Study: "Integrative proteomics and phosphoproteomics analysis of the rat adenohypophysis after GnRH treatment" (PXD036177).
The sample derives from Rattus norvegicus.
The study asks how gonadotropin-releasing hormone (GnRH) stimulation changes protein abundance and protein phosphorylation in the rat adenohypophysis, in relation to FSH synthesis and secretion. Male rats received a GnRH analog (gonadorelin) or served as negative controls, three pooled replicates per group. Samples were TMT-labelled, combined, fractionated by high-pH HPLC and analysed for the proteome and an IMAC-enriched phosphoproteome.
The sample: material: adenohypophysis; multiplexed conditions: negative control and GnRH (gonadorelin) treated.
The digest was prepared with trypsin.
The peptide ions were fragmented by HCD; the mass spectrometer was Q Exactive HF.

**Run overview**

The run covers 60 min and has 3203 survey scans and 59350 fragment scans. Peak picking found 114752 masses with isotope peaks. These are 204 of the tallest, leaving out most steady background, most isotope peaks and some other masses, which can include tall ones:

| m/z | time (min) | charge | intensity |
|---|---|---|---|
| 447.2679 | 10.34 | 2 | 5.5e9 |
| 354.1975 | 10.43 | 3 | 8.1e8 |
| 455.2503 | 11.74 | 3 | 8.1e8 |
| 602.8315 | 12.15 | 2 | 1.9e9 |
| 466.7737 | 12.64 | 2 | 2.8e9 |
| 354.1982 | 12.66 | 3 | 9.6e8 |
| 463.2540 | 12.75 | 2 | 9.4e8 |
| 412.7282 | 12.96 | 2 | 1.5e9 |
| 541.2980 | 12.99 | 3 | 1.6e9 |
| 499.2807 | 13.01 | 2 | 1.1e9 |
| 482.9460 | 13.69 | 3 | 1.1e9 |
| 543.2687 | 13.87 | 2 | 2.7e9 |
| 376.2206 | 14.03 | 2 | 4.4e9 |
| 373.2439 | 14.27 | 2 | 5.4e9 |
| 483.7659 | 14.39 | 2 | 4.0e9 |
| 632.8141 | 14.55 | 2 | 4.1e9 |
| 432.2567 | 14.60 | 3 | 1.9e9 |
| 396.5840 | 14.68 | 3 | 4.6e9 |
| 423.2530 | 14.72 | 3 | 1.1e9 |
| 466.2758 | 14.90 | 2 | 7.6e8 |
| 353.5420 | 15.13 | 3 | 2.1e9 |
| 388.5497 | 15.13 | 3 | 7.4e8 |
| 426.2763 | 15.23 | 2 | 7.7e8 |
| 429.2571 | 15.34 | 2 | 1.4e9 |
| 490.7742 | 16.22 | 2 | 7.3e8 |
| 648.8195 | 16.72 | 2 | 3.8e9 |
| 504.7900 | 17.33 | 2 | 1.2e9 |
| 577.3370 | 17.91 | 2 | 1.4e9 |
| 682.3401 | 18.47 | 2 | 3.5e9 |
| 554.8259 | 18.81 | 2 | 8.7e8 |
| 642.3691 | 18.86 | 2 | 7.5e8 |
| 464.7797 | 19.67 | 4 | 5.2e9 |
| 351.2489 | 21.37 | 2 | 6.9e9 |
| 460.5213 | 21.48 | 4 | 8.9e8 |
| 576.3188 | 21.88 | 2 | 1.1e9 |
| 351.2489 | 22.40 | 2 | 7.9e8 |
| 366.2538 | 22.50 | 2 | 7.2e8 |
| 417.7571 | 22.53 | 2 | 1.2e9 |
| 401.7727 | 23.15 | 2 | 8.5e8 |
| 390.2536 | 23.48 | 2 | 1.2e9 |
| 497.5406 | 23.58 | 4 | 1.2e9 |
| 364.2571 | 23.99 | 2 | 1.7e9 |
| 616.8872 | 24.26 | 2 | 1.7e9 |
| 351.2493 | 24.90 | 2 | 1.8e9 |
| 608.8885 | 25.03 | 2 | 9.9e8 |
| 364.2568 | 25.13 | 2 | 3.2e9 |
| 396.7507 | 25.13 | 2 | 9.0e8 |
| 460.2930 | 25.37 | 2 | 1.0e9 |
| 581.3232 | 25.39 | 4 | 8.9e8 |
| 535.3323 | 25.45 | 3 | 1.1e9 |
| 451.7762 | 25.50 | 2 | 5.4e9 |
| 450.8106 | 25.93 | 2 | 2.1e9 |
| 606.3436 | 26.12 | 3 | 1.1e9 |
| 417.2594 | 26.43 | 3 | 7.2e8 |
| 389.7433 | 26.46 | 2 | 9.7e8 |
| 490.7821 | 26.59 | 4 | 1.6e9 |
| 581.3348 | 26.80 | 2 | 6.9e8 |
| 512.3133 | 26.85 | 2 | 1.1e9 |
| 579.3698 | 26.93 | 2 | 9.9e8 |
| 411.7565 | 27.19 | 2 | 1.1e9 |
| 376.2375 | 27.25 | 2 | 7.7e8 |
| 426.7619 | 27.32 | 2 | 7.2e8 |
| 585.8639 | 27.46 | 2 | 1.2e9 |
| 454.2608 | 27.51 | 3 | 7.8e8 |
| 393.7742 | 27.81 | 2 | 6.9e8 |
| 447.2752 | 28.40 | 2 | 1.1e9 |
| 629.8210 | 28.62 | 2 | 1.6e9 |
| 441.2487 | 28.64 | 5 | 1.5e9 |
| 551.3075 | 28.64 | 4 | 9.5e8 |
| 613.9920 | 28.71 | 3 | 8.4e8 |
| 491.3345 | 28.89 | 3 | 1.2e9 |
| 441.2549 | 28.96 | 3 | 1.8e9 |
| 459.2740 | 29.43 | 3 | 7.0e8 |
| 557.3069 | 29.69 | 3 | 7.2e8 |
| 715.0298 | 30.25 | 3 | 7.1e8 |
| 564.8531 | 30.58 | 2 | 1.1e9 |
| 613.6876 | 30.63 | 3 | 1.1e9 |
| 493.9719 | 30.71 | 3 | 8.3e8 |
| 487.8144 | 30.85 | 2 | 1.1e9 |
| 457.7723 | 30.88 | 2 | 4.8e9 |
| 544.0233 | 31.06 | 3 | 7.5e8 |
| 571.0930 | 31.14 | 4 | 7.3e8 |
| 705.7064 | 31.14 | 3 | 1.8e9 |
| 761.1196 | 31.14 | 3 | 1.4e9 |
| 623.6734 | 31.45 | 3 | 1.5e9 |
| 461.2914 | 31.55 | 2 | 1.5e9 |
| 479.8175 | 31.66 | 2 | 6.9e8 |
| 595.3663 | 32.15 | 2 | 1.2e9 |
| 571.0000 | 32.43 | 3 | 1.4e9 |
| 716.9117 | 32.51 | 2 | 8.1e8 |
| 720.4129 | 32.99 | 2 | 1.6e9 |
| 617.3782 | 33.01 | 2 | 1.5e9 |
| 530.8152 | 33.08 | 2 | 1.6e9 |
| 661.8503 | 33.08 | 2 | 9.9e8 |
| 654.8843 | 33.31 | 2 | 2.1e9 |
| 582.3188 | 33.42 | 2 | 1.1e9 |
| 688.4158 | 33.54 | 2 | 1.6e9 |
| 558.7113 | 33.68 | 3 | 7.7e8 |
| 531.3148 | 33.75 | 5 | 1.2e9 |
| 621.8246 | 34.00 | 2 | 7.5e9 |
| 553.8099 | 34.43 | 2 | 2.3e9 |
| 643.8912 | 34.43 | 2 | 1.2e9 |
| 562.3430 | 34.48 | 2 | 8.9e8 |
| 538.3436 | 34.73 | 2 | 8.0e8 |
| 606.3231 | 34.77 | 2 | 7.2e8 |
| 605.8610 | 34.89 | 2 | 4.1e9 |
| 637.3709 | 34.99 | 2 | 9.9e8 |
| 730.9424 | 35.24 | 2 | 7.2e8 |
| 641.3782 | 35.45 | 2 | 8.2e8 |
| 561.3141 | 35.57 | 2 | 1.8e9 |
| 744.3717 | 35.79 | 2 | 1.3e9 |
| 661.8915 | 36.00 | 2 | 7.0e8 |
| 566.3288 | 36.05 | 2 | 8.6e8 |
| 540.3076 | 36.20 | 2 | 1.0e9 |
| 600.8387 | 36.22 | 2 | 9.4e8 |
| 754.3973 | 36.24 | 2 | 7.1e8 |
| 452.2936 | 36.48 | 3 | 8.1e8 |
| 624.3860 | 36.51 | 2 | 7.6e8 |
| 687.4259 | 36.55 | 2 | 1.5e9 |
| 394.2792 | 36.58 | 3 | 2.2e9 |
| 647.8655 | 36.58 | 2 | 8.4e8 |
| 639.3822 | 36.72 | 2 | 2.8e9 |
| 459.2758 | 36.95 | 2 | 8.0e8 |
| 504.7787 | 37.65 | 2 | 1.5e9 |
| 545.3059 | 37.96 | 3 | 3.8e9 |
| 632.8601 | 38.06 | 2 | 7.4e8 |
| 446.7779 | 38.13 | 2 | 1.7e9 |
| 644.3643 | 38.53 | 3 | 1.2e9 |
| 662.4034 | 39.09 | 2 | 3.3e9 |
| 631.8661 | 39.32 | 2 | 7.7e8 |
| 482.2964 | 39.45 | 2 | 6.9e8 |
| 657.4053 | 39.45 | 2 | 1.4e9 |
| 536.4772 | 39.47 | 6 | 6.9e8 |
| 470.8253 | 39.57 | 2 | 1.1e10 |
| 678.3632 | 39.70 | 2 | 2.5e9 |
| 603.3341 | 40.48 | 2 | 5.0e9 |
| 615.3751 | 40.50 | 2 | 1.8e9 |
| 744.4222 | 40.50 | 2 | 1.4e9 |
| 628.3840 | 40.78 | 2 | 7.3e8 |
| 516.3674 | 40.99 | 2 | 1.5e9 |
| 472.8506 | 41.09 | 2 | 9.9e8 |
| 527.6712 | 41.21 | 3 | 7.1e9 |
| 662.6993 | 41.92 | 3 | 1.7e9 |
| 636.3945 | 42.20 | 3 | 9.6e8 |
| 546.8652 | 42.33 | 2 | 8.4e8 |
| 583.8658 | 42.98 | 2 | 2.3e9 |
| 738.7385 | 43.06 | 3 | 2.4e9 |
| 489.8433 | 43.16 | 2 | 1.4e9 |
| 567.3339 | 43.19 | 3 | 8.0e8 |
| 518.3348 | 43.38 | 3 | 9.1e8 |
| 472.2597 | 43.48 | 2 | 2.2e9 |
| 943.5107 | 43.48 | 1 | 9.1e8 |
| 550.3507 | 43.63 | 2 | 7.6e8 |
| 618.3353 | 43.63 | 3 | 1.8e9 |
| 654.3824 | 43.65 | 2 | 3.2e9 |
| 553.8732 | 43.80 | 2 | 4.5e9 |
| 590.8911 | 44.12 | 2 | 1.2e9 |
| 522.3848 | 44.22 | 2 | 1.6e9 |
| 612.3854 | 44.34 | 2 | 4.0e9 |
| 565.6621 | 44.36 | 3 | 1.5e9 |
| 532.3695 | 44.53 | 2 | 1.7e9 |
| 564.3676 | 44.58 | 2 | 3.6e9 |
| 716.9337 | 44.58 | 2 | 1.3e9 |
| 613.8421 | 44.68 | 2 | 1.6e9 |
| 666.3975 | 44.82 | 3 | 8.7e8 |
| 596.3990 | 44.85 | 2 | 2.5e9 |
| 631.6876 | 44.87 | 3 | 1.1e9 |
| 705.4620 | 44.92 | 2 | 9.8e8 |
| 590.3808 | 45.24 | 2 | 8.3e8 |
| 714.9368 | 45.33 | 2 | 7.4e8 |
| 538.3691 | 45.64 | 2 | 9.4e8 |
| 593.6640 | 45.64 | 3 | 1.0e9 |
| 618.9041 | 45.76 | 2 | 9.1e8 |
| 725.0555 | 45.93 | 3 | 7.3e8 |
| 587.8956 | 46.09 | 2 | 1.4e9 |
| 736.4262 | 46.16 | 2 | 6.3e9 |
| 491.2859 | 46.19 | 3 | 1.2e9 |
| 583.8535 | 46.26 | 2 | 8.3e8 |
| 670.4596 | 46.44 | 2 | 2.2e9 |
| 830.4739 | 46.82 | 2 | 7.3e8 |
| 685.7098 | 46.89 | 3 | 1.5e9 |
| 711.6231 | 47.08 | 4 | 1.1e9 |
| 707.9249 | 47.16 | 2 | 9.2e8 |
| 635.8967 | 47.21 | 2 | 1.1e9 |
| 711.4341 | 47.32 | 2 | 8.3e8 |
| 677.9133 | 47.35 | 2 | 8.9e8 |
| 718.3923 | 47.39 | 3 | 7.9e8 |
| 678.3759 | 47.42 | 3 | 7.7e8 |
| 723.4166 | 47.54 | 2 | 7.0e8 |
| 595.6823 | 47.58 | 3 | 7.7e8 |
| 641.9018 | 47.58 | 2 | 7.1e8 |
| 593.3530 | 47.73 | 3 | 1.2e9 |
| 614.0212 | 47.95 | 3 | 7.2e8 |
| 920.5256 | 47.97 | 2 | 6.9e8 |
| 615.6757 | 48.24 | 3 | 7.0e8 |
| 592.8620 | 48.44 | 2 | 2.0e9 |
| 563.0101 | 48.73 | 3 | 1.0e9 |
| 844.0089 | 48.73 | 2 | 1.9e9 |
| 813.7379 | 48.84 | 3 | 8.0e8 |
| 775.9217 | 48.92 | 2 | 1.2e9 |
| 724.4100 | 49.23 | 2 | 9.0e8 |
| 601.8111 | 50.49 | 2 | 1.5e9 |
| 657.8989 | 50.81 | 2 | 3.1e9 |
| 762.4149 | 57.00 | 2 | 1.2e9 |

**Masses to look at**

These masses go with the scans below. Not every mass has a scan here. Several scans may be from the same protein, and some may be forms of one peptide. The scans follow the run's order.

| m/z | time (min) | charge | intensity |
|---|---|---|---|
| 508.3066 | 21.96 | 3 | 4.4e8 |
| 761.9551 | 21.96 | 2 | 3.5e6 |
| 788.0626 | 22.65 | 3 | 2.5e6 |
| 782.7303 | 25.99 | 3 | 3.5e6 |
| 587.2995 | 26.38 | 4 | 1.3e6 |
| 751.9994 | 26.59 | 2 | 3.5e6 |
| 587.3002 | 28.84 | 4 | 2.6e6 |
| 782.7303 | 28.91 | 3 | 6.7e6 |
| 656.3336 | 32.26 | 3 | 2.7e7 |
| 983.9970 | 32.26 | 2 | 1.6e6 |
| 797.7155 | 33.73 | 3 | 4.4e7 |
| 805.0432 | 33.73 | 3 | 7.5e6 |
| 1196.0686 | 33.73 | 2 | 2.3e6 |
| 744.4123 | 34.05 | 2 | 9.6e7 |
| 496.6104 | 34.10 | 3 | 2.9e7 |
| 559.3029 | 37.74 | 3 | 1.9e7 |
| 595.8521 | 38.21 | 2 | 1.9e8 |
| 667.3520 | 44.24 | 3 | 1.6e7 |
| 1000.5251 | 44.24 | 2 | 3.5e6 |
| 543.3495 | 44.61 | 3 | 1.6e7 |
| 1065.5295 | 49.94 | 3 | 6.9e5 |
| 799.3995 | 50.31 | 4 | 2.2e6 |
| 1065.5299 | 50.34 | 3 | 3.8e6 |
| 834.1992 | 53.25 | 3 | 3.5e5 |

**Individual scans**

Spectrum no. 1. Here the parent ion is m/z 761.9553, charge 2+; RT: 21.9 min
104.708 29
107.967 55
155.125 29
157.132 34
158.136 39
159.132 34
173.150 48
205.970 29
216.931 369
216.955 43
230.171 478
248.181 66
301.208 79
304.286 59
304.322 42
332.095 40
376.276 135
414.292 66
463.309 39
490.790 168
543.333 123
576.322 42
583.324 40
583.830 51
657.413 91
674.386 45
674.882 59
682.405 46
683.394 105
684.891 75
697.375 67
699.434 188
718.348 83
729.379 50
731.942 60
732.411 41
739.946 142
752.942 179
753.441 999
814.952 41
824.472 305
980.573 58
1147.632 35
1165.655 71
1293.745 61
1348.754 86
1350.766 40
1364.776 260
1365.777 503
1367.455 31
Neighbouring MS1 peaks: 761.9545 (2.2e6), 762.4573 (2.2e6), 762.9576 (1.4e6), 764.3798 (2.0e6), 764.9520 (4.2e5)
Ions assigned:
376.276	y1 +K[TMT6plex]
463.309	y2 +S
824.472	y5 +PYT
980.573	y6 +R
490.790	y6++
301.208	b1 +[TMT6plex]-A
414.292	b2 +L
543.333	b3 +E
699.434	b4 +R
1147.632	b8
682.405	b4-NH3
752.942	precursor-H2O++
753.441	precursor-NH3++
230.171	intact tag
Candidate sequences:
1. [TMT6plex]-ALERPYTSK[TMT6plex]	high, 95%
Protein: N-acetylneuraminate-9-phosphate synthase (Nans, A0A8I6GKW3)

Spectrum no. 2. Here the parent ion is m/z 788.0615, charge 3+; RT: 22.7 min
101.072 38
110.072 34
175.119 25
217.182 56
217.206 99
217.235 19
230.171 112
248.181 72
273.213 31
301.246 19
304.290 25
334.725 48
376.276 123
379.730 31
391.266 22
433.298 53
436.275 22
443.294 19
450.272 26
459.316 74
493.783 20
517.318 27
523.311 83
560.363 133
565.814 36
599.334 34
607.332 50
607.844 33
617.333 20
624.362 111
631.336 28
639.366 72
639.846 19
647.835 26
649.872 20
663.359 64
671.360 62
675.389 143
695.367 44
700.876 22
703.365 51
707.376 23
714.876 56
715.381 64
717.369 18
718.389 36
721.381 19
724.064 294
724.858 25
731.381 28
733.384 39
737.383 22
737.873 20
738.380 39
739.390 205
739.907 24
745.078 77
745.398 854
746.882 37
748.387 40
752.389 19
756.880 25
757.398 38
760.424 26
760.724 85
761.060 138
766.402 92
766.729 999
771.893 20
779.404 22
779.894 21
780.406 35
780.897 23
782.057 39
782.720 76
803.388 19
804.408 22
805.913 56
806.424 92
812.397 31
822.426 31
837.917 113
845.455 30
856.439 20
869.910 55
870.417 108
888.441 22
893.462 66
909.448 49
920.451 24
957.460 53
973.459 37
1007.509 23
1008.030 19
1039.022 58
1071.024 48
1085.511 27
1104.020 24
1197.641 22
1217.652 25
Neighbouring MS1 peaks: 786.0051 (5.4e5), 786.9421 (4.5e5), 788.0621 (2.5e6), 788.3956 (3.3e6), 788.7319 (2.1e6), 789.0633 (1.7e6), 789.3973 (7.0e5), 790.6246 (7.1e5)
Ions assigned:
376.276	y1 +K[TMT6plex]
523.311	y2 +M[Oxidation]
624.362	y3 +T
739.390	y4 +D
870.417	y5 +M
957.460	y6 +S
1085.511	y7 +Q
443.294	b2 +[TMT6plex]-GR
703.365	b11++
746.882	b12++ +S
812.397	b13++ +M
869.910	b14++ +D
920.451	b15++ +T
459.316	y2-CH4SO
560.363	y3-CH4SO
607.332	y3-NH3
675.389	y4-CH4SO
721.381	y4-H2O
806.424	y5-CH4SO
893.462	y6-CH4SO
737.873	b12-H2O++
803.388	b13-H2O++
766.729	precursor-CH4SO+++
782.057	precursor-H2O+++
101.072	imm(Q)
230.171	intact tag
Candidate sequences:
1. [TMT6plex]-GRPMVISSGM[Dioxidation]QSMDTM[Oxidation]K[TMT6plex]	low, 50%
2. [TMT6plex]-GRPM[Dioxidation]VISSGMQSMDTM[Oxidation]K[TMT6plex]	very low, 35%
3. something unlisted	very low, 15%
The peaks do not settle the modification site.
Protein: N-acetylneuraminate-9-phosphate synthase (Nans, A0A8I6GKW3)

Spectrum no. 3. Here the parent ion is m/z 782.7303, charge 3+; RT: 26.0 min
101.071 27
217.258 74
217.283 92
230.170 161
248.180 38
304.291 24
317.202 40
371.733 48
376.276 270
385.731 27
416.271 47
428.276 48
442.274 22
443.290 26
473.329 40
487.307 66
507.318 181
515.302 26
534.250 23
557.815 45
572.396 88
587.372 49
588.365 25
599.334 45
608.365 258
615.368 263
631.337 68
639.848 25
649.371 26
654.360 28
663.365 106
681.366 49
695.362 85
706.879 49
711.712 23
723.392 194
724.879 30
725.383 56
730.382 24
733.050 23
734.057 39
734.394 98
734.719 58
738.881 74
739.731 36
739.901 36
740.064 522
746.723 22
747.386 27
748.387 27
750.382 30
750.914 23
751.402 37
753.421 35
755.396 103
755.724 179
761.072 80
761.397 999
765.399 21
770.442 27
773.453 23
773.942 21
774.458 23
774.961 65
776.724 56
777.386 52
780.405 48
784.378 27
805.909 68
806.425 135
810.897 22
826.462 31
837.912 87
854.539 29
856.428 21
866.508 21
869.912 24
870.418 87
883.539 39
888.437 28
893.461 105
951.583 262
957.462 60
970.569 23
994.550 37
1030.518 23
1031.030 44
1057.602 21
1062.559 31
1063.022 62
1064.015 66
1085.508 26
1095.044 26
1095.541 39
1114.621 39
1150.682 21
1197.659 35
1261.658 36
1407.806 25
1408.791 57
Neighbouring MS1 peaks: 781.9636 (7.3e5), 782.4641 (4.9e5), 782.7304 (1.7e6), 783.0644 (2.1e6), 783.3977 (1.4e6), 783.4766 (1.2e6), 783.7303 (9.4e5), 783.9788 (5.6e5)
Ions assigned:
376.276	y1 +K[TMT6plex]
507.318	y2 +M
608.365	y3 +T
723.392	y4 +D
870.418	y5 +M[Oxidation]
957.462	y6 +S
1085.508	y7 +Q
443.290	b2 +[TMT6plex]-GR
385.731	b5++ +PMV
883.539	b6 +I
442.274	b6++
970.569	b7 +S
1057.602	b8 +S
1114.621	b9 +G
557.815	b9++
1261.658	b10 +M[Oxidation]
631.337	b10++
695.362	b11++ +Q
738.881	b12++ +S
869.912	b14++ +M[Oxidation]D
806.425	y5-CH4SO
893.461	y6-CH4SO
534.250	y7-H2O++
654.360	b4-NH3
753.421	b5-NH3
866.508	b6-NH3
1197.659	b10-CH4SO
761.397	precursor-CH4SO+++
776.724	precursor-H2O+++
101.071	imm(Q)
230.170	intact tag
Candidate sequences:
1. [TMT6plex]-GRPMVISSGM[Oxidation]QSM[Oxidation]DTMK[TMT6plex]	very high, 99%
Protein: N-acetylneuraminate-9-phosphate synthase (Nans, A0A8I6GKW3)

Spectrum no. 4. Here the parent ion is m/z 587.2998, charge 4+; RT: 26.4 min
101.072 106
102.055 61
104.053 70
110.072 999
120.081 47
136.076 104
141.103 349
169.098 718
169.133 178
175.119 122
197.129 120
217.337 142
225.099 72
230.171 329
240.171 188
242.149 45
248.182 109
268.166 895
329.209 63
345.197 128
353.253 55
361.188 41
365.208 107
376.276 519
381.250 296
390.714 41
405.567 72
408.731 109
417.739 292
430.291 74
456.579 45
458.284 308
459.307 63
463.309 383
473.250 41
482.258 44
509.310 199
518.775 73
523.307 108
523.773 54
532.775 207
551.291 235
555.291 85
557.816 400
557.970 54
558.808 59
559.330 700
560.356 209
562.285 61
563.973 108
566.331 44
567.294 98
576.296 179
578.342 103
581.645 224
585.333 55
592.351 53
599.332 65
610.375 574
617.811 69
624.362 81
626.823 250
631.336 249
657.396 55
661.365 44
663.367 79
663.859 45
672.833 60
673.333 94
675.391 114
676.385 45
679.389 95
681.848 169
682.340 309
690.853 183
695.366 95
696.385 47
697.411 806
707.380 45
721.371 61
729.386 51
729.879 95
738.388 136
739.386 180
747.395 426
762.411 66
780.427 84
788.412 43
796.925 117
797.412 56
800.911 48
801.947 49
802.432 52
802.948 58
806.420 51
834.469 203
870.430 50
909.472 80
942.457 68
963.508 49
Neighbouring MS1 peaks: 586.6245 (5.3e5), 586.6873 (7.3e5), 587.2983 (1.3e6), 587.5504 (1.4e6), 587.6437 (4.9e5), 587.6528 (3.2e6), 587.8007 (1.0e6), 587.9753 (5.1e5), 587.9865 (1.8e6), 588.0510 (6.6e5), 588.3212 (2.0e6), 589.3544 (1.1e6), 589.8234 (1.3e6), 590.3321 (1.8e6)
Same neutral mass as scan 3, at another charge and at about the same time. A modification may sit on another residue here, which would move the fragments between the two sites. The peaks in common include that scan's b9++, b10++, b11++, y1 and y5.
Ions assigned:
376.276	y1 +K[TMT6plex]
523.307	y2 +M[Oxidation]
624.362	y3 +T
739.386	y4 +D
870.430	y5 +M
557.816	b9++
631.336	b10++ +M[Oxidation]
695.366	b11++ +Q
675.391	y4-CH4SO
721.371	y4-H2O
361.188	y4-H2O++
729.879	b12-H2O++
101.072	imm(Q)
104.053	imm(M)
230.171	intact tag
Candidate sequences:
1. [TMT6plex]-GRPMVISSGM[Oxidation]QSMDTM[Oxidation]K[TMT6plex]	moderate, 80%
2. [TMT6plex]-GRPM[Oxidation]VISSGMQSMDTM[Oxidation]K[TMT6plex]	very low, 10%
The peaks do not settle the modification site.
Protein: N-acetylneuraminate-9-phosphate synthase (Nans, A0A8I6GKW3)

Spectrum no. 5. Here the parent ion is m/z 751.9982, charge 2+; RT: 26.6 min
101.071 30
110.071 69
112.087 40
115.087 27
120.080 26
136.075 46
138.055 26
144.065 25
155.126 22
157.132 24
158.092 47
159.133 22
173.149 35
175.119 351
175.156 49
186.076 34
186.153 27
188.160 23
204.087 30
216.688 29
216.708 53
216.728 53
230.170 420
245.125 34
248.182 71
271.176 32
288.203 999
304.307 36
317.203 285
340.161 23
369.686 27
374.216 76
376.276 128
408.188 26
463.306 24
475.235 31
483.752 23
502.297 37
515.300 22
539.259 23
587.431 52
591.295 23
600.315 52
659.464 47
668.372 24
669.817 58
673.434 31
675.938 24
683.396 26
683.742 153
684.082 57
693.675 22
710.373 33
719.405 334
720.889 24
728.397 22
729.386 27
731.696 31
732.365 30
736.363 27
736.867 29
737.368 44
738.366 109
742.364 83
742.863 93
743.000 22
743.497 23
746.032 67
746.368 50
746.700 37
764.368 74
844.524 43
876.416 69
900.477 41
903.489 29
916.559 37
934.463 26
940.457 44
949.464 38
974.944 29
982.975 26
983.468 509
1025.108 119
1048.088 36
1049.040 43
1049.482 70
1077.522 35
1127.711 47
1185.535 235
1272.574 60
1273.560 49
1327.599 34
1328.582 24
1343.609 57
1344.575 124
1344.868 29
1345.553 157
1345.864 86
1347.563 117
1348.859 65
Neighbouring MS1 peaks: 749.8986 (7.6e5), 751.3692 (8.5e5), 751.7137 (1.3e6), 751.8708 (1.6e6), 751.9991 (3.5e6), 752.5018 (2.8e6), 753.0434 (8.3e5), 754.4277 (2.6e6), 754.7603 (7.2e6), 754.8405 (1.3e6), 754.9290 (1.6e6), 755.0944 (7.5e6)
Ions assigned: -
Candidate sequences: unassigned

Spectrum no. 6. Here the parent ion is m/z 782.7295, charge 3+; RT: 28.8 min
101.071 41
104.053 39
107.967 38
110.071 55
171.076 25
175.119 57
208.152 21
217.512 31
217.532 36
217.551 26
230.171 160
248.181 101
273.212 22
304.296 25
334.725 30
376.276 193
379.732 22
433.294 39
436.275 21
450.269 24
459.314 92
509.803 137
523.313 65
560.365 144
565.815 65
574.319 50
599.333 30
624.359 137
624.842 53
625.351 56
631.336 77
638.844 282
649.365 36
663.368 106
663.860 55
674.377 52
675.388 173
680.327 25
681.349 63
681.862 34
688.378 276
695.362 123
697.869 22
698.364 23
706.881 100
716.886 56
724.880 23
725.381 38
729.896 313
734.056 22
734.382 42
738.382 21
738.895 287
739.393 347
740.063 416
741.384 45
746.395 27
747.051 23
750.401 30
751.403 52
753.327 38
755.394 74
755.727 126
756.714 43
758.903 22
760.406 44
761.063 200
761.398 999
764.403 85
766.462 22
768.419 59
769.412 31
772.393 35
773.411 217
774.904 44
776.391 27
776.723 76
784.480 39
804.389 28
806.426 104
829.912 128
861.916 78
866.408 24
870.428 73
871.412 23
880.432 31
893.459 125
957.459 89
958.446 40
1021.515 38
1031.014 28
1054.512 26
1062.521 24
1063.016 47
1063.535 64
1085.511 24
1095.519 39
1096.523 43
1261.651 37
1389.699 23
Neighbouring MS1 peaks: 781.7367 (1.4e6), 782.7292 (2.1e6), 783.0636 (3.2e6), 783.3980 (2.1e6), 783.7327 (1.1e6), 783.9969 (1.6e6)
The same precursor as scan 3, but 3 min later. A modification may sit on another residue here, which would move the fragments between the two sites. The peaks in common include scan 3's b10, b10++, b11++, y1, y5, y6 and y7.
Ions assigned:
376.276	y1 +K[TMT6plex]
523.313	y2 +M[Oxidation]
624.359	y3 +T
739.393	y4 +D
870.428	y5 +M
957.459	y6 +S
1085.511	y7 +Q
450.269	b6++
565.815	b9++ +SSG
1261.651	b10 +M
631.336	b10++
1389.699	b11 +Q
695.362	b11++
804.389	b13++ +SM
861.916	b14++ +D
459.314	y2-CH4SO
560.365	y3-CH4SO
675.388	y4-CH4SO
806.426	y5-CH4SO
893.459	y6-CH4SO
1021.515	y7-CH4SO
769.412	b5-NH3
761.398	precursor-CH4SO+++
776.723	precursor-H2O+++
101.071	imm(Q)
104.053	imm(M)
230.171	intact tag
Candidate sequences:
1. [TMT6plex]-GRPM[Oxidation]VISSGMQSMDTM[Oxidation]K[TMT6plex]	very high, 99%
Protein: N-acetylneuraminate-9-phosphate synthase (Nans, A0A8I6GKW3)

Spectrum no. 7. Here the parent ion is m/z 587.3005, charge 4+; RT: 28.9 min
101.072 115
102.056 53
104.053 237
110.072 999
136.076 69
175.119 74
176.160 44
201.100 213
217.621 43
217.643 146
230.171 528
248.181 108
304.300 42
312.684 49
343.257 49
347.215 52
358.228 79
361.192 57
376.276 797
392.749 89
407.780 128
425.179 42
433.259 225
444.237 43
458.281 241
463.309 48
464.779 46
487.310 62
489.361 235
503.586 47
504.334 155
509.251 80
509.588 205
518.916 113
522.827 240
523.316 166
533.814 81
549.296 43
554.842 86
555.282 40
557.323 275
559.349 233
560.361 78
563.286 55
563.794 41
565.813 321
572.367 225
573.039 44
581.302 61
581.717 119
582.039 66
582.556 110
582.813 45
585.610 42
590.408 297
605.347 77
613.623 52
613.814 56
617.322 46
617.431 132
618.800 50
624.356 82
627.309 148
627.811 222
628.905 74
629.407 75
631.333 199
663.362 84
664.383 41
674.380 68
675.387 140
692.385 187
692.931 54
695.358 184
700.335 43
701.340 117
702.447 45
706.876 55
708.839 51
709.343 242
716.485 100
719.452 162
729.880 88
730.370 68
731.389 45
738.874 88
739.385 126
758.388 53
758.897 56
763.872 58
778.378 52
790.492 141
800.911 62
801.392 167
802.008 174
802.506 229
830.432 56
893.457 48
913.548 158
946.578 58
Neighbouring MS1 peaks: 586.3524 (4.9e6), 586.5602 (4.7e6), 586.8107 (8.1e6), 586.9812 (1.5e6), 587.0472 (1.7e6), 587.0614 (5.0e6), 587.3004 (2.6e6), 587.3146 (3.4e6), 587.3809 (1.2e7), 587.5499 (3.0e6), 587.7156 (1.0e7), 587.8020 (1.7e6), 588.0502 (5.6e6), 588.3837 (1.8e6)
Same neutral mass as scan 3, at another charge, but 3 min later. A modification may sit on another residue here, which would move the fragments between the two sites. The peaks in common include scan 3's b10++, b11++, b12++ and y1.
Ions assigned:
376.276	y1 +K[TMT6plex]
523.316	y2 +M[Oxidation]
624.356	y3 +T
312.684	y3++
739.385	y4 +D
565.813	b9++
631.333	b10++ +M
695.358	b11++ +Q
738.874	b12++ +S
560.361	y3-CH4SO
675.387	y4-CH4SO
361.192	y4-H2O++
893.457	y6-CH4SO
729.880	b12-H2O++
730.370	b12-NH3++
101.072	imm(Q)
104.053	imm(M)
230.171	intact tag
Candidate sequences:
1. [TMT6plex]-GRPM[Oxidation]VISSGMQSMDTM[Oxidation]K[TMT6plex]	high, 95%
Protein: N-acetylneuraminate-9-phosphate synthase (Nans, A0A8I6GKW3)

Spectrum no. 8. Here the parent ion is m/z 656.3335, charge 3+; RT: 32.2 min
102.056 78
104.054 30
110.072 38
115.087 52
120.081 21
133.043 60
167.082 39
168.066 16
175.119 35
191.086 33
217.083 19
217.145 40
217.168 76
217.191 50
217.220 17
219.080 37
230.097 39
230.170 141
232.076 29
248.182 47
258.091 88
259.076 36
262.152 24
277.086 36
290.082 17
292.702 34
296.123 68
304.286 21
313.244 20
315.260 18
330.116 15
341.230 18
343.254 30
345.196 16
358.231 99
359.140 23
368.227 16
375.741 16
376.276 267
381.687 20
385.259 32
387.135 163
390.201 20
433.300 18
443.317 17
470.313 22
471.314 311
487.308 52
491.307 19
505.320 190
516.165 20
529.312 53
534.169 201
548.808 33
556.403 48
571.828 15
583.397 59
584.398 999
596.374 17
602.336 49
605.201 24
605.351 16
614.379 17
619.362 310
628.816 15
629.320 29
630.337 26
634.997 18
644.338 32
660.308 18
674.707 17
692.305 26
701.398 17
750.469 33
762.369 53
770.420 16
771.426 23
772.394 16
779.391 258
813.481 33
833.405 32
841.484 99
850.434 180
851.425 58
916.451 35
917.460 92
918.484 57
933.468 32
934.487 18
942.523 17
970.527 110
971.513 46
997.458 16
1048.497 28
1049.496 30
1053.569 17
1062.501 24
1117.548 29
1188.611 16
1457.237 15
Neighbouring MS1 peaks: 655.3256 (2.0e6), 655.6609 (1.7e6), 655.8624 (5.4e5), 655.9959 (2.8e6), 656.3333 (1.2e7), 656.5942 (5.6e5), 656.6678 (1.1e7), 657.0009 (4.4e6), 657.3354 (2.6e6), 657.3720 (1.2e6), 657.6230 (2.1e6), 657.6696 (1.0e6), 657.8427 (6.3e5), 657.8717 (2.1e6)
Ions assigned:
376.276	y1 +K[TMT6plex]
505.320	y2 +E
619.362	y3 +N
779.391	y4 +C[Carbamidomethyl]
390.201	y4++
850.434	y5 +A
997.458	y6 +M[Oxidation]
692.305	y9++ +PC[Carbamidomethyl]E
358.231	b1 +[TMT6plex]-Q
471.314	b2 +L
584.398	b3 +L
841.484	b5 +PC[Carbamidomethyl]
970.527	b6 +E
1117.548	b7 +M[Oxidation]
1188.611	b8 +A
487.308	y2-H2O
602.336	y3-NH3
762.369	y4-NH3
381.687	y4-NH3++
833.405	y5-NH3
933.468	y6-CH4SO
1053.569	b7-CH4SO
443.317	a2
556.403	a3
634.997	precursor-CH4SO+++
191.086	internal-M[Oxidation]A-CO
219.080	internal-M[Oxidation]A
230.097	internal-PC[Carbamidomethyl]-CO
232.076	internal-AC[Carbamidomethyl]
258.091	internal-PC[Carbamidomethyl]
259.076	internal-EM[Oxidation]-H2O
277.086	internal-EM[Oxidation]
290.082	internal-C[Carbamidomethyl]E
387.135	internal-PC[Carbamidomethyl]E
534.169	internal-PC[Carbamidomethyl]EM[Oxidation]
102.056	imm(E)
104.054	imm(M)
133.043	imm(C(cam))
230.170	intact tag
Candidate sequences:
1. [TMT6plex]-QLLPC[Carbamidomethyl]EM[Oxidation]AC[Carbamidomethyl]NEK[TMT6plex]	very high, 99%
Protein: N-acetylneuraminate-9-phosphate synthase (Nans, A0A8I6GKW3)
Likely co-fragmented peptide: [TMT6plex]-LPSSSSEMGSQDGSPLR (3+, m/z 655.33): y1 175.119, y3 385.259, y5 529.312, y6 644.338, y7 772.394, y9 916.451

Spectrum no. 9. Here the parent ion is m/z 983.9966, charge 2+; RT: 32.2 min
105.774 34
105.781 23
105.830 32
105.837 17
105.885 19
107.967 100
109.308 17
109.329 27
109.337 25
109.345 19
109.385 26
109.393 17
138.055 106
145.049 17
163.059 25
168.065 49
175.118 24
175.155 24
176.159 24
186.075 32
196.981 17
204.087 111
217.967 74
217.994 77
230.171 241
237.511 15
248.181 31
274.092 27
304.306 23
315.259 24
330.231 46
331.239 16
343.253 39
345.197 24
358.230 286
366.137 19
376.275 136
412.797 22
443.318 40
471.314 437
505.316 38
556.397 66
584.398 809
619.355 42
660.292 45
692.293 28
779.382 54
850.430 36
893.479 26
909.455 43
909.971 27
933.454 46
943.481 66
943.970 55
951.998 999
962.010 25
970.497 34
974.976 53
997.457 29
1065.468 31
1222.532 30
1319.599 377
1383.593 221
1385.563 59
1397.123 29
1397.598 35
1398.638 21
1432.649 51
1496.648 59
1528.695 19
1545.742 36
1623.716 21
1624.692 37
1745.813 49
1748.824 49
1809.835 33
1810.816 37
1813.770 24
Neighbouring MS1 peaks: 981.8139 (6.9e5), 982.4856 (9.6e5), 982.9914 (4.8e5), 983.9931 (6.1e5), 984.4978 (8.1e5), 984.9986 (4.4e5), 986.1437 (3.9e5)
The same neutral mass as scan 8, at another charge and at about the same time. Recurring here: that scan's b3, y1, y2, y3, y4, y5, y6 and y9++.
Ions assigned:
376.275	y1 +K[TMT6plex]
505.316	y2 +E
619.355	y3 +N
779.382	y4 +C[Carbamidomethyl]
850.430	y5 +A
997.457	y6 +M[Oxidation]
1383.593	y9 +PC[Carbamidomethyl]E
692.293	y9++
1496.648	y10 +L
358.230	b1 +[TMT6plex]-Q
471.314	b2 +L
584.398	b3 +L
1222.532	y8-CH4SO
330.231	a1
443.318	a2
556.397	a3
974.976	precursor-H2O++
230.171	intact tag
Candidate sequences:
1. [TMT6plex]-QLLPC[Carbamidomethyl]EM[Oxidation]AC[Carbamidomethyl]NEK[TMT6plex]	very high, 99%
Protein: N-acetylneuraminate-9-phosphate synthase (Nans, A0A8I6GKW3)

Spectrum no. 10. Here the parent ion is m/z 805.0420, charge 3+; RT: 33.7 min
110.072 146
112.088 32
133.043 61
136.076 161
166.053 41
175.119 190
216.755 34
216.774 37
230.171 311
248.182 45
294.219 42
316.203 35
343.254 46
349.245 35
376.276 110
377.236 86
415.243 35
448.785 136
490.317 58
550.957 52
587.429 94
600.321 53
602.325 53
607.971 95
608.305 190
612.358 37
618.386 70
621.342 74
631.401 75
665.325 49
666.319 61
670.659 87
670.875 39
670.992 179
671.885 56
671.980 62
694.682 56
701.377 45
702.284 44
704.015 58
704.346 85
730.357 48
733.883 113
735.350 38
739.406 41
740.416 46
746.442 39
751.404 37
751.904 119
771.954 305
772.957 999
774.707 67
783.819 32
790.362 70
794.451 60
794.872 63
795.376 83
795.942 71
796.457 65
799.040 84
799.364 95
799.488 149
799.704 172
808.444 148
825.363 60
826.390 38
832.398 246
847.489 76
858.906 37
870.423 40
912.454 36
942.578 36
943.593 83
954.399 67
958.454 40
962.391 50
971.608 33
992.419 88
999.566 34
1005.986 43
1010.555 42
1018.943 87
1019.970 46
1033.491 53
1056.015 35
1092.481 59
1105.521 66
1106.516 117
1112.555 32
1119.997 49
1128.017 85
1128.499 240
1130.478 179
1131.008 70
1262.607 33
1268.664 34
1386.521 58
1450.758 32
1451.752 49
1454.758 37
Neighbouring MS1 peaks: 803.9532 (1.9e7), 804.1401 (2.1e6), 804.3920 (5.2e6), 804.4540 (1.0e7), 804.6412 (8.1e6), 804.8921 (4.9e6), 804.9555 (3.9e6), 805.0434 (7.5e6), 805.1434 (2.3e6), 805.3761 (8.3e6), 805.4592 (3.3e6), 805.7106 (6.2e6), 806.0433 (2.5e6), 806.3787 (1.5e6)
Ions assigned:
175.119	y1 +R
825.363	y6
954.399	y7 +E
702.284	y12++
783.819	y13++ +Y
962.391	y16++ +QQT
1018.943	y17++ +I
377.236	b1 +[TMT6plex]-F
490.317	b2 +I
618.386	b3 +Q
746.442	b4 +Q
847.489	b5 +T
1010.555	b6 +Y
1386.521	y12-NH3
349.245	a1
799.040	precursor-H2O+++
799.364	precursor-NH3+++
112.088	imm(R-NH3)
133.043	imm(C(cam))
136.076	imm(Y)
230.171	intact tag
799.704	precursor-NH3+++ isotope
Candidate sequences:
1. [TMT6plex]-FIQQTYPSGGEEQAQYC[Carbamidomethyl]R and a sodium ion in place of a proton (+21.982 Da), position not fixed by the fragments	moderate, 75%
2. something unlisted	very low, 25%
Protein: Programmed cell death 6-interacting protein (Pdcd6ip, Q9QZA2), if the peptide is right

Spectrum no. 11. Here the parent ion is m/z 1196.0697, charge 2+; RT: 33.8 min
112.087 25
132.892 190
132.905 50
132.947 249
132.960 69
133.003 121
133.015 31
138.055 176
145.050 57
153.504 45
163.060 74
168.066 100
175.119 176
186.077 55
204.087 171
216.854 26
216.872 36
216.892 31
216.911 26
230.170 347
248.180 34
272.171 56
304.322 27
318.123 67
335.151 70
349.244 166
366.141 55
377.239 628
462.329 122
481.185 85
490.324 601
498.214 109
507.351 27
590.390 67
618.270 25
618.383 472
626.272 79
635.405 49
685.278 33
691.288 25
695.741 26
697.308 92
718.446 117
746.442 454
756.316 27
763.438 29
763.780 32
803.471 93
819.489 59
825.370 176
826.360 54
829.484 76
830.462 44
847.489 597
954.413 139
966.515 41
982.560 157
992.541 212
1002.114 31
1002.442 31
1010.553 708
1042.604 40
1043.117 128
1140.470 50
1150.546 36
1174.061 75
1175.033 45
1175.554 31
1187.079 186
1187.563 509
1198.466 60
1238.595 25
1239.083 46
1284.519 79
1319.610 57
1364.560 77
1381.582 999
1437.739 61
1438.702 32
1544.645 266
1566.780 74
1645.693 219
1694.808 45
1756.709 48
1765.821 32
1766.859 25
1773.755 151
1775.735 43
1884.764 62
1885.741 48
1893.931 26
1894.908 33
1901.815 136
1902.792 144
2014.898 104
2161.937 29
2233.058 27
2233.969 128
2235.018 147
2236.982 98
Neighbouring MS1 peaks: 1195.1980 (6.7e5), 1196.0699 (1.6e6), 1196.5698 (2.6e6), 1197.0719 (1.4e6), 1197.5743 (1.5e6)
Ions assigned:
175.119	y1 +R
335.151	y2 +C[Carbamidomethyl]
498.214	y3 +Y
626.272	y4 +Q
697.308	y5 +A
825.370	y6 +Q
954.413	y7 +E
1140.470	y9 +GE
1284.519	y11 +SG
1381.582	y12 +P
1544.645	y13 +Y
1645.693	y14 +T
1773.755	y15 +Q
1901.815	y16 +Q
2014.898	y17 +I
377.239	b1 +[TMT6plex]-F
490.324	b2 +I
618.383	b3 +Q
746.442	b4 +Q
847.489	b5 +T
1010.553	b6 +Y
1566.780	b12
1893.931	b15 +QAQ
318.123	y2-NH3
481.185	y3-NH3
1364.560	y12-NH3
829.484	b5-H2O
830.462	b5-NH3
992.541	b6-H2O
349.244	a1
462.329	a2
590.390	a3
718.446	a4
819.489	a5
982.560	a6
1187.563	precursor-NH3++
112.087	imm(R-NH3)
230.170	intact tag
Candidate sequences:
1. [TMT6plex]-FIQQTYPSGGEEQAQYC[Carbamidomethyl]R	very high, 99%
Protein: Programmed cell death 6-interacting protein (Pdcd6ip, Q9QZA2)

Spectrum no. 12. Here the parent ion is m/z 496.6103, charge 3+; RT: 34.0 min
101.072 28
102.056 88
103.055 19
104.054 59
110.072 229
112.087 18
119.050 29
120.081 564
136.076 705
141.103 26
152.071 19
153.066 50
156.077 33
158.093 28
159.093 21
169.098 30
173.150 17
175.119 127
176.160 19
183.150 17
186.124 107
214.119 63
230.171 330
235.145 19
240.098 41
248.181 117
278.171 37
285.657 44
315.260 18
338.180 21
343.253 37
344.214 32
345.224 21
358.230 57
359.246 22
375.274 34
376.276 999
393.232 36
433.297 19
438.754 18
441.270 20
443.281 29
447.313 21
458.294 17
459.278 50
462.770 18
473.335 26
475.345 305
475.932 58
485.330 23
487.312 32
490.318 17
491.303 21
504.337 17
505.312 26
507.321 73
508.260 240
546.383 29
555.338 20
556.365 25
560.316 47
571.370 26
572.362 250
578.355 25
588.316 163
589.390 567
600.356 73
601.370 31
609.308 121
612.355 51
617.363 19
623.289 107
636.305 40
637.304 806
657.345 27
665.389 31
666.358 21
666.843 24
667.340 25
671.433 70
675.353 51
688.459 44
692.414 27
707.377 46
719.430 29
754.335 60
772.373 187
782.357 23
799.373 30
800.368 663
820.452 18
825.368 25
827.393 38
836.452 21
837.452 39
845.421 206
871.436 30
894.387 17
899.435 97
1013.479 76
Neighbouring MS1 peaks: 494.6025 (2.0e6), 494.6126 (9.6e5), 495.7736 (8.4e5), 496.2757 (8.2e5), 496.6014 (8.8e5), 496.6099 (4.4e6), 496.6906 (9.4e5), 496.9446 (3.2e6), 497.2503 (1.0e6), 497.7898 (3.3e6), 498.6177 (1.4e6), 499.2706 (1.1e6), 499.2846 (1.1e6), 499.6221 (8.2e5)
Ions assigned:
376.276	y1 +K[TMT6plex]
475.345	y2 +V
589.390	y3 +N
688.459	y4 +V
393.232	b1 +[TMT6plex]-Y
508.260	b2 +D
637.304	b3 +E
800.368	b4 +Y
899.435	b5 +V
1013.479	b6 +N
359.246	y1-NH3
572.362	y3-NH3
671.433	y4-NH3
782.357	b4-H2O
609.308	a3
772.373	a4
871.436	a5
186.124	internal-VN-CO
214.119	internal-VN
102.056	imm(E)
136.076	imm(Y)
230.171	intact tag
Candidate sequences:
1. [TMT6plex]-YDEYVNVK[TMT6plex]	very high, 99%
Protein: Programmed cell death 6-interacting protein (Pdcd6ip, Q9QZA2)
Likely co-fragmented peptide: [TMT6plex]-YDDMASAMK[TMT6plex] (3+, m/z 497.25): y3 578.355, b3 623.289, y4 665.389, b5 825.368

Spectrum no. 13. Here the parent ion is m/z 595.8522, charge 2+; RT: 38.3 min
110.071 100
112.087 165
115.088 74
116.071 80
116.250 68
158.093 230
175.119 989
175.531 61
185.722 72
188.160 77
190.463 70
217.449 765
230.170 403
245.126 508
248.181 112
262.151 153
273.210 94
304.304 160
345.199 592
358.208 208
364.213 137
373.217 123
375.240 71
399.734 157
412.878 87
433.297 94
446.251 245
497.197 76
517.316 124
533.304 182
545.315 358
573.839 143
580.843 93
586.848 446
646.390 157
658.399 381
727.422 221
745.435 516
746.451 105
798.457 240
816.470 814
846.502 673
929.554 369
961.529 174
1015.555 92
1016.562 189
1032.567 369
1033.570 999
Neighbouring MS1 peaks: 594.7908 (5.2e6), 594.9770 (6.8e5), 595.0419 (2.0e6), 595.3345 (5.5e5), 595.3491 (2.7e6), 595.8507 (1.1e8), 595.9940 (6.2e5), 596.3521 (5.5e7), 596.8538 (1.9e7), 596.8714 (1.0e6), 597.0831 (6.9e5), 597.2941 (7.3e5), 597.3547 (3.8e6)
Ions assigned:
175.119	y1 +R
262.151	y2 +S
375.240	y3 +L
533.304	y5 +SA
646.390	y6 +L
846.502	y8 +TV
345.199	b1 +[TMT6plex]-D
446.251	b2 +T
545.315	b3 +V
658.399	b4 +L
745.435	b5 +S
816.470	b6 +A
929.554	b7 +L
158.093	y1-NH3
245.126	y2-NH3
358.208	y3-NH3
727.422	b5-H2O
798.457	b6-H2O
517.316	a3
586.848	precursor-H2O++
112.087	imm(R-NH3)
230.170	intact tag
Candidate sequences:
1. [TMT6plex]-DTVLSALSR	very high, 99%
Protein: Programmed cell death 6-interacting protein (Pdcd6ip, Q9QZA2)

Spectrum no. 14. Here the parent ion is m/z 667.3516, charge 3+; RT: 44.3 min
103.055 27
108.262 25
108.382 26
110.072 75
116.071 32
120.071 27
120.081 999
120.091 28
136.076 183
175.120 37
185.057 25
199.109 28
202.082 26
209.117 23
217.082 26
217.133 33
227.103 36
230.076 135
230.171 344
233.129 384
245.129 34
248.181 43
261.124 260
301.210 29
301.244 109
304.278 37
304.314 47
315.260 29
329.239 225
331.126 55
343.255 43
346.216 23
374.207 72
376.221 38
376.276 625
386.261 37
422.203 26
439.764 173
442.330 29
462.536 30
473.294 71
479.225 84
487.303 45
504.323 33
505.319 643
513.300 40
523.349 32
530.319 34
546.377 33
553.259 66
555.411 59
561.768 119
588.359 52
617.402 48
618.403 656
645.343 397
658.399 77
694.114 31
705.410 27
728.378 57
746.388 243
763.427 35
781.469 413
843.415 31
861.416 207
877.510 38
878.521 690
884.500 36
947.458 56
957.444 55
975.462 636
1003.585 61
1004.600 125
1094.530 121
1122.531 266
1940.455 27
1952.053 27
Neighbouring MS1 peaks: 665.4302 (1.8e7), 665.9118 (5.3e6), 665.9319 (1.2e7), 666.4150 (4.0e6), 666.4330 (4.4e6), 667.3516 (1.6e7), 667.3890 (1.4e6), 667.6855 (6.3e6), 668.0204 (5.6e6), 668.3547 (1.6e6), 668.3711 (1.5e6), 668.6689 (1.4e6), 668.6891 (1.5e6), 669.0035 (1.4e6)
Ions assigned:
376.276	y1 +K[TMT6plex]
505.319	y2 +E
618.403	y3 +L
781.469	y4 +Y
878.521	y5 +P
439.764	y5++
513.300	y6++ +F
329.239	b1 +[TMT6plex]-V
386.261	b2 +G
473.294	b3 +S
530.319	b4 +G
645.343	b5 +D
746.388	b6 +T
861.416	b7 +N[Deamidated]
975.462	b8 +N
1122.531	b9 +F
728.378	b6-H2O
843.415	b7-H2O
957.444	b8-H2O
301.244	a1
1094.530	a9
202.082	internal-GSG
217.082	internal-DT
217.133	internal-FP-CO
230.076	internal-N[Deamidated]N
233.129	internal-PY-CO
245.129	internal-FP
261.124	internal-PY
331.126	internal-TN[Deamidated]N
374.207	internal-PYL
120.081	imm(F)
136.076	imm(Y)
230.171	intact tag
Candidate sequences:
1. [TMT6plex]-VGSGDTN[Deamidated]NFPYLEK[TMT6plex]	very high, 98%
Protein: N-acetylneuraminate-9-phosphate synthase (Nans, A0A8I6GKW3)

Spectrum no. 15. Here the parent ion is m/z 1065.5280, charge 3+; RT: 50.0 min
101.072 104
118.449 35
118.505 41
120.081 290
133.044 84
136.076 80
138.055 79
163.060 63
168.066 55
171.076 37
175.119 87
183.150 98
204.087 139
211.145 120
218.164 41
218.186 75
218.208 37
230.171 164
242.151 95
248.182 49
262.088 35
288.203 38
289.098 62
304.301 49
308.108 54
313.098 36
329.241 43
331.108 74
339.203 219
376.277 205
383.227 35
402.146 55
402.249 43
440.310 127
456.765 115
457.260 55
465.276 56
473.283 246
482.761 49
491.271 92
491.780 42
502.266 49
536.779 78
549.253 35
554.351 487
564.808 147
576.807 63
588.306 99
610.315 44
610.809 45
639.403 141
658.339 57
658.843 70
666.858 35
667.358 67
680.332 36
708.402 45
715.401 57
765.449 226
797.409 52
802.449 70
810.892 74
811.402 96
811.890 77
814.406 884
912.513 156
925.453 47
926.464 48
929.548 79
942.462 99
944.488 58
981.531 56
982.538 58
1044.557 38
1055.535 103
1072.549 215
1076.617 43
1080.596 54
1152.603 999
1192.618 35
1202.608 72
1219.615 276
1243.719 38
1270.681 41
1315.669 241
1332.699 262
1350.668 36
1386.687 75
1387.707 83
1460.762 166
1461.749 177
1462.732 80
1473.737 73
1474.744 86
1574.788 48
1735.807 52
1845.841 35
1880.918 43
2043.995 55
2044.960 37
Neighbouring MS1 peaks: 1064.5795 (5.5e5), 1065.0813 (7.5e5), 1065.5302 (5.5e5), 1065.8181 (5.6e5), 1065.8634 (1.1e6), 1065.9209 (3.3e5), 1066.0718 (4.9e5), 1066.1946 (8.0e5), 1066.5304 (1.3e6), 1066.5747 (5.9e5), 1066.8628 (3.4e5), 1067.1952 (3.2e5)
Ions assigned:
175.119	y1 +R
288.203	y2 +L
402.249	y3 +N
473.283	y4 +A
588.306	y5 +D
814.406	y7 +PE
942.462	y8 +Q
1055.535	y9 +L
1152.603	y10 +P
576.807	y10++
1315.669	y11 +Y
658.339	y11++
1386.687	y12 +A
1473.737	y13 +S
1574.788	y14 +T
440.310	b2 +[TMT6plex]-PL
554.351	b3 +N
765.449	b5 +PN
912.513	b6 +F
1072.549	b7 +C[Carbamidomethyl]
1219.615	b8 +F
1332.699	b9 +L
1460.762	b10 +Q
925.453	y8-NH3
1845.841	y16-NH3
1202.608	b8-NH3
1044.557	a7
183.150	internal-PL-CO
211.145	internal-PL
242.151	internal-LQ
262.088	internal-C[Carbamidomethyl]T
289.098	internal-QC[Carbamidomethyl]
308.108	internal-FC[Carbamidomethyl]
339.203	internal-PLQ
502.266	internal-YPLQ
549.253	internal-C[Carbamidomethyl]FLQ
101.072	imm(Q)
120.081	imm(F)
133.044	imm(C(cam))
136.076	imm(Y)
230.171	intact tag
658.843	y11++ isotope
926.464	y8-NH3 isotope
1474.744	y13 isotope
Candidate sequences:
1. [TMT6plex]-PLNPNFC[Carbamidomethyl]FLQC[Carbamidomethyl]TSAYPLQPEDANLR	very high, 99%
Protein: N-acetylneuraminate-9-phosphate synthase (Nans, A0A8I6GKW3)

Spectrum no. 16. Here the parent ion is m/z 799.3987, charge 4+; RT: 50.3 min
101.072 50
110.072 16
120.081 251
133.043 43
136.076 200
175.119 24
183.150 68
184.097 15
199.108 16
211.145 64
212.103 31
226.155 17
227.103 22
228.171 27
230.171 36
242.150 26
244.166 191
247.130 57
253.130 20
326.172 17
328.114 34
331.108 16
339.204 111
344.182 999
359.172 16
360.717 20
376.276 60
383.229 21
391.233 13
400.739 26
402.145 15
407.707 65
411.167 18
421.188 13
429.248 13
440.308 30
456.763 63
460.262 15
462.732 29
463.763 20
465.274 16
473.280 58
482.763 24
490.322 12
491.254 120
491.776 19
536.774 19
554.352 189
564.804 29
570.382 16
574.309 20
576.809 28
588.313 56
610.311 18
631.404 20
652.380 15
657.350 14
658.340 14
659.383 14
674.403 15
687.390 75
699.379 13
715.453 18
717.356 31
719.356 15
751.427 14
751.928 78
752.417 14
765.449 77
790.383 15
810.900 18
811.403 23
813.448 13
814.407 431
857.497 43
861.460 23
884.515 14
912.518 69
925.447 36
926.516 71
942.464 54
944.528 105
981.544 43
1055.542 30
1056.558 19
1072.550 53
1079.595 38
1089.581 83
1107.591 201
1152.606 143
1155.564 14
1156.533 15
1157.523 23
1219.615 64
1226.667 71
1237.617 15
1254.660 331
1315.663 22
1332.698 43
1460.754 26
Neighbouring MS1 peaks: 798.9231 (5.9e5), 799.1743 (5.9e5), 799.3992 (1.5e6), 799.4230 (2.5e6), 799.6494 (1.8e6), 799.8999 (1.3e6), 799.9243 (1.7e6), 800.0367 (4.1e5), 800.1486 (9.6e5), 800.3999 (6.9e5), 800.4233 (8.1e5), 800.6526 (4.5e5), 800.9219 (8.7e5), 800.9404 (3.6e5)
The same neutral mass as scan 15, in a different charge state and at about the same time. The peaks in common include that scan's y5, y7, y8, y9, y10, y10++, y11 and y11++.
Ions assigned:
175.119	y1 +R
473.280	y4 +ANL
588.313	y5 +D
717.356	y6 +E
814.407	y7 +P
407.707	y7++
942.464	y8 +Q
1055.542	y9 +L
1152.606	y10 +P
576.809	y10++
1315.663	y11 +Y
658.340	y11++
440.308	b2 +[TMT6plex]-PL
554.352	b3 +N
765.449	b5 +PN
912.518	b6 +F
1072.550	b7 +C[Carbamidomethyl]
1219.615	b8 +F
1332.698	b9 +L
1460.754	b10 +Q
925.447	y8-NH3
462.732	y8-H2O++
884.515	a6
339.204	internal-PLQ
359.172	internal-PNF
421.188	internal-C[Carbamidomethyl]FL
101.072	imm(Q)
120.081	imm(F)
133.043	imm(C(cam))
136.076	imm(Y)
230.171	intact tag
Candidate sequences:
1. [TMT6plex]-PLNPNFC[Carbamidomethyl]FLQC[Carbamidomethyl]TSAYPLQPEDANLR	very high, 99%
Protein: N-acetylneuraminate-9-phosphate synthase (Nans, A0A8I6GKW3)

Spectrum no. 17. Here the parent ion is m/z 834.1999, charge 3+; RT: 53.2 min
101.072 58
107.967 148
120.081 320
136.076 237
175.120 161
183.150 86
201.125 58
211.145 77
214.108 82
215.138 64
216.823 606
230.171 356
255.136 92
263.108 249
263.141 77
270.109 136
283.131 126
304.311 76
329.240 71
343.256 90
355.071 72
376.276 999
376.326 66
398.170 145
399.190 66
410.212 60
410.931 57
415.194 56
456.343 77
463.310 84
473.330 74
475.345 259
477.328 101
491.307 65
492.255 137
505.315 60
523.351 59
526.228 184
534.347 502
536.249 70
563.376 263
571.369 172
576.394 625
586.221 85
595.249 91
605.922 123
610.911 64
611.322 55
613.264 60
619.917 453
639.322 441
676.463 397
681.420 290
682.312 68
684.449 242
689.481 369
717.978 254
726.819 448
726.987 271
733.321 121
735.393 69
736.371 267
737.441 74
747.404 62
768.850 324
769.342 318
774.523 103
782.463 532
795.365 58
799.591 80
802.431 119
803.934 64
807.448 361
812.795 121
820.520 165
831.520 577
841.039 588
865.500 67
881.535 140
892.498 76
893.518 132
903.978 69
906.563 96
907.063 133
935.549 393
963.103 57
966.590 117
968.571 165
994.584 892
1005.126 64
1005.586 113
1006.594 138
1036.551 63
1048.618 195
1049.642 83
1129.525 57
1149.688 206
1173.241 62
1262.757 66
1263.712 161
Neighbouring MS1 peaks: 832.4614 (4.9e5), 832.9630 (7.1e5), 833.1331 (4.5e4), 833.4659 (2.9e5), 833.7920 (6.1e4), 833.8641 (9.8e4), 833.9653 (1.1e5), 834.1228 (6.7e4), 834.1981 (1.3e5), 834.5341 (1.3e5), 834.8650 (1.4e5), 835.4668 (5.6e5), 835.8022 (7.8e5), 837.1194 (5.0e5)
Ions assigned:
376.276	y1 +K[TMT6plex]
475.345	y2 +V
576.394	y3 +T
689.481	y4 +L
820.520	y5 +M
935.549	y6 +D
1048.618	y7 +L
1149.688	y8 +T
1262.757	y9 +L
329.240	b1 +[TMT6plex]-V
799.591	b3 +K[TMT6plex]I
563.376	b7++
619.917	b8++ +I
676.463	b9++ +L
726.987	b10++ +T
841.039	b12++ +LD
906.563	b13++ +M
963.103	b14++ +L
610.911	b8-H2O++
717.978	b10-H2O++
774.523	b11-H2O++
1005.126	b15-NH3++
230.171	intact tag
907.063	b13++ isotope
Candidate sequences:
1. [TMT6plex]-VK[TMT6plex]IPAGTILTLDMLTVK[TMT6plex]	very high, 99%
Protein: N-acetylneuraminate-9-phosphate synthase (Nans, A0A8I6GKW3)

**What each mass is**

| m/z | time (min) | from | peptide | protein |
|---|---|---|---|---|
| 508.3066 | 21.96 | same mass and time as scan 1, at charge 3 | [TMT6plex]-ALERPYTSK[TMT6plex] | Nans |
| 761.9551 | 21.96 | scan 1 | [TMT6plex]-ALERPYTSK[TMT6plex] | Nans |
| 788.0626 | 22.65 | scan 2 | [TMT6plex]-GRPMVISSGM[Dioxidation]QSMDTM[Oxidation]K[TMT6plex] (site uncertain) | Nans |
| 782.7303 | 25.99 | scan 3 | [TMT6plex]-GRPMVISSGM[Oxidation]QSM[Oxidation]DTMK[TMT6plex] | Nans |
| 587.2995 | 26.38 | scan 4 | [TMT6plex]-GRPMVISSGM[Oxidation]QSMDTM[Oxidation]K[TMT6plex] (site uncertain) | Nans |
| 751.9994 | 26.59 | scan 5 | not assigned | - |
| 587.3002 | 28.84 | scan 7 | [TMT6plex]-GRPM[Oxidation]VISSGMQSMDTM[Oxidation]K[TMT6plex] | Nans |
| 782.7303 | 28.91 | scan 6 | [TMT6plex]-GRPM[Oxidation]VISSGMQSMDTM[Oxidation]K[TMT6plex] | Nans |
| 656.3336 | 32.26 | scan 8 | [TMT6plex]-QLLPC[Carbamidomethyl]EM[Oxidation]AC[Carbamidomethyl]NEK[TMT6plex] | Nans |
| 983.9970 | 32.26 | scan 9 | [TMT6plex]-QLLPC[Carbamidomethyl]EM[Oxidation]AC[Carbamidomethyl]NEK[TMT6plex] | Nans |
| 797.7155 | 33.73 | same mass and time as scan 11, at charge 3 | [TMT6plex]-FIQQTYPSGGEEQAQYC[Carbamidomethyl]R | Pdcd6ip |
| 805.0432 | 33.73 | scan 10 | [TMT6plex]-FIQQTYPSGGEEQAQYC[Carbamidomethyl]R, carrying a sodium ion in place of a proton (+21.982 Da) at an undetermined site (uncertain) | Pdcd6ip, if the peptide is right |
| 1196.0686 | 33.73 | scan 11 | [TMT6plex]-FIQQTYPSGGEEQAQYC[Carbamidomethyl]R | Pdcd6ip |
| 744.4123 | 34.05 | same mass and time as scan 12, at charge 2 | [TMT6plex]-YDEYVNVK[TMT6plex] | Pdcd6ip |
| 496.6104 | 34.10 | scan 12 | [TMT6plex]-YDEYVNVK[TMT6plex] | Pdcd6ip |
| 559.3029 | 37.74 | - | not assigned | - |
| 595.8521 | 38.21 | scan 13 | [TMT6plex]-DTVLSALSR | Pdcd6ip |
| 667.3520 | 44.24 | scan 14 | [TMT6plex]-VGSGDTN[Deamidated]NFPYLEK[TMT6plex] | Nans |
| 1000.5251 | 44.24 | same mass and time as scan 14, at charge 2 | [TMT6plex]-VGSGDTN[Deamidated]NFPYLEK[TMT6plex] | Nans |
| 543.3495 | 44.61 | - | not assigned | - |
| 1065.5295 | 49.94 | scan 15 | [TMT6plex]-PLNPNFC[Carbamidomethyl]FLQC[Carbamidomethyl]TSAYPLQPEDANLR | Nans |
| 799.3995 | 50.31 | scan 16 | [TMT6plex]-PLNPNFC[Carbamidomethyl]FLQC[Carbamidomethyl]TSAYPLQPEDANLR | Nans |
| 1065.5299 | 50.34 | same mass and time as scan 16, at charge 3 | [TMT6plex]-PLNPNFC[Carbamidomethyl]FLQC[Carbamidomethyl]TSAYPLQPEDANLR | Nans |
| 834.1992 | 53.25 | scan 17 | [TMT6plex]-VK[TMT6plex]IPAGTILTLDMLTVK[TMT6plex] | Nans |

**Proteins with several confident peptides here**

- Scans 1, 2, 3, 4, 6, 7, 8, 9, 14, 15, 16 and 17: 6 peptides of N-acetylneuraminate-9-phosphate synthase (Nans, A0A8I6GKW3). These scans cover residues 66-74, 132-145, 150-166, 174-198, 279-290 and 299-315 of its 363 residues.
- Scans 11, 12 and 13: 3 peptides of Programmed cell death 6-interacting protein (Pdcd6ip, Q9QZA2). These scans cover residues 24-41, 165-173 and 296-303 of its 873 residues. Scan 10 may belong here too.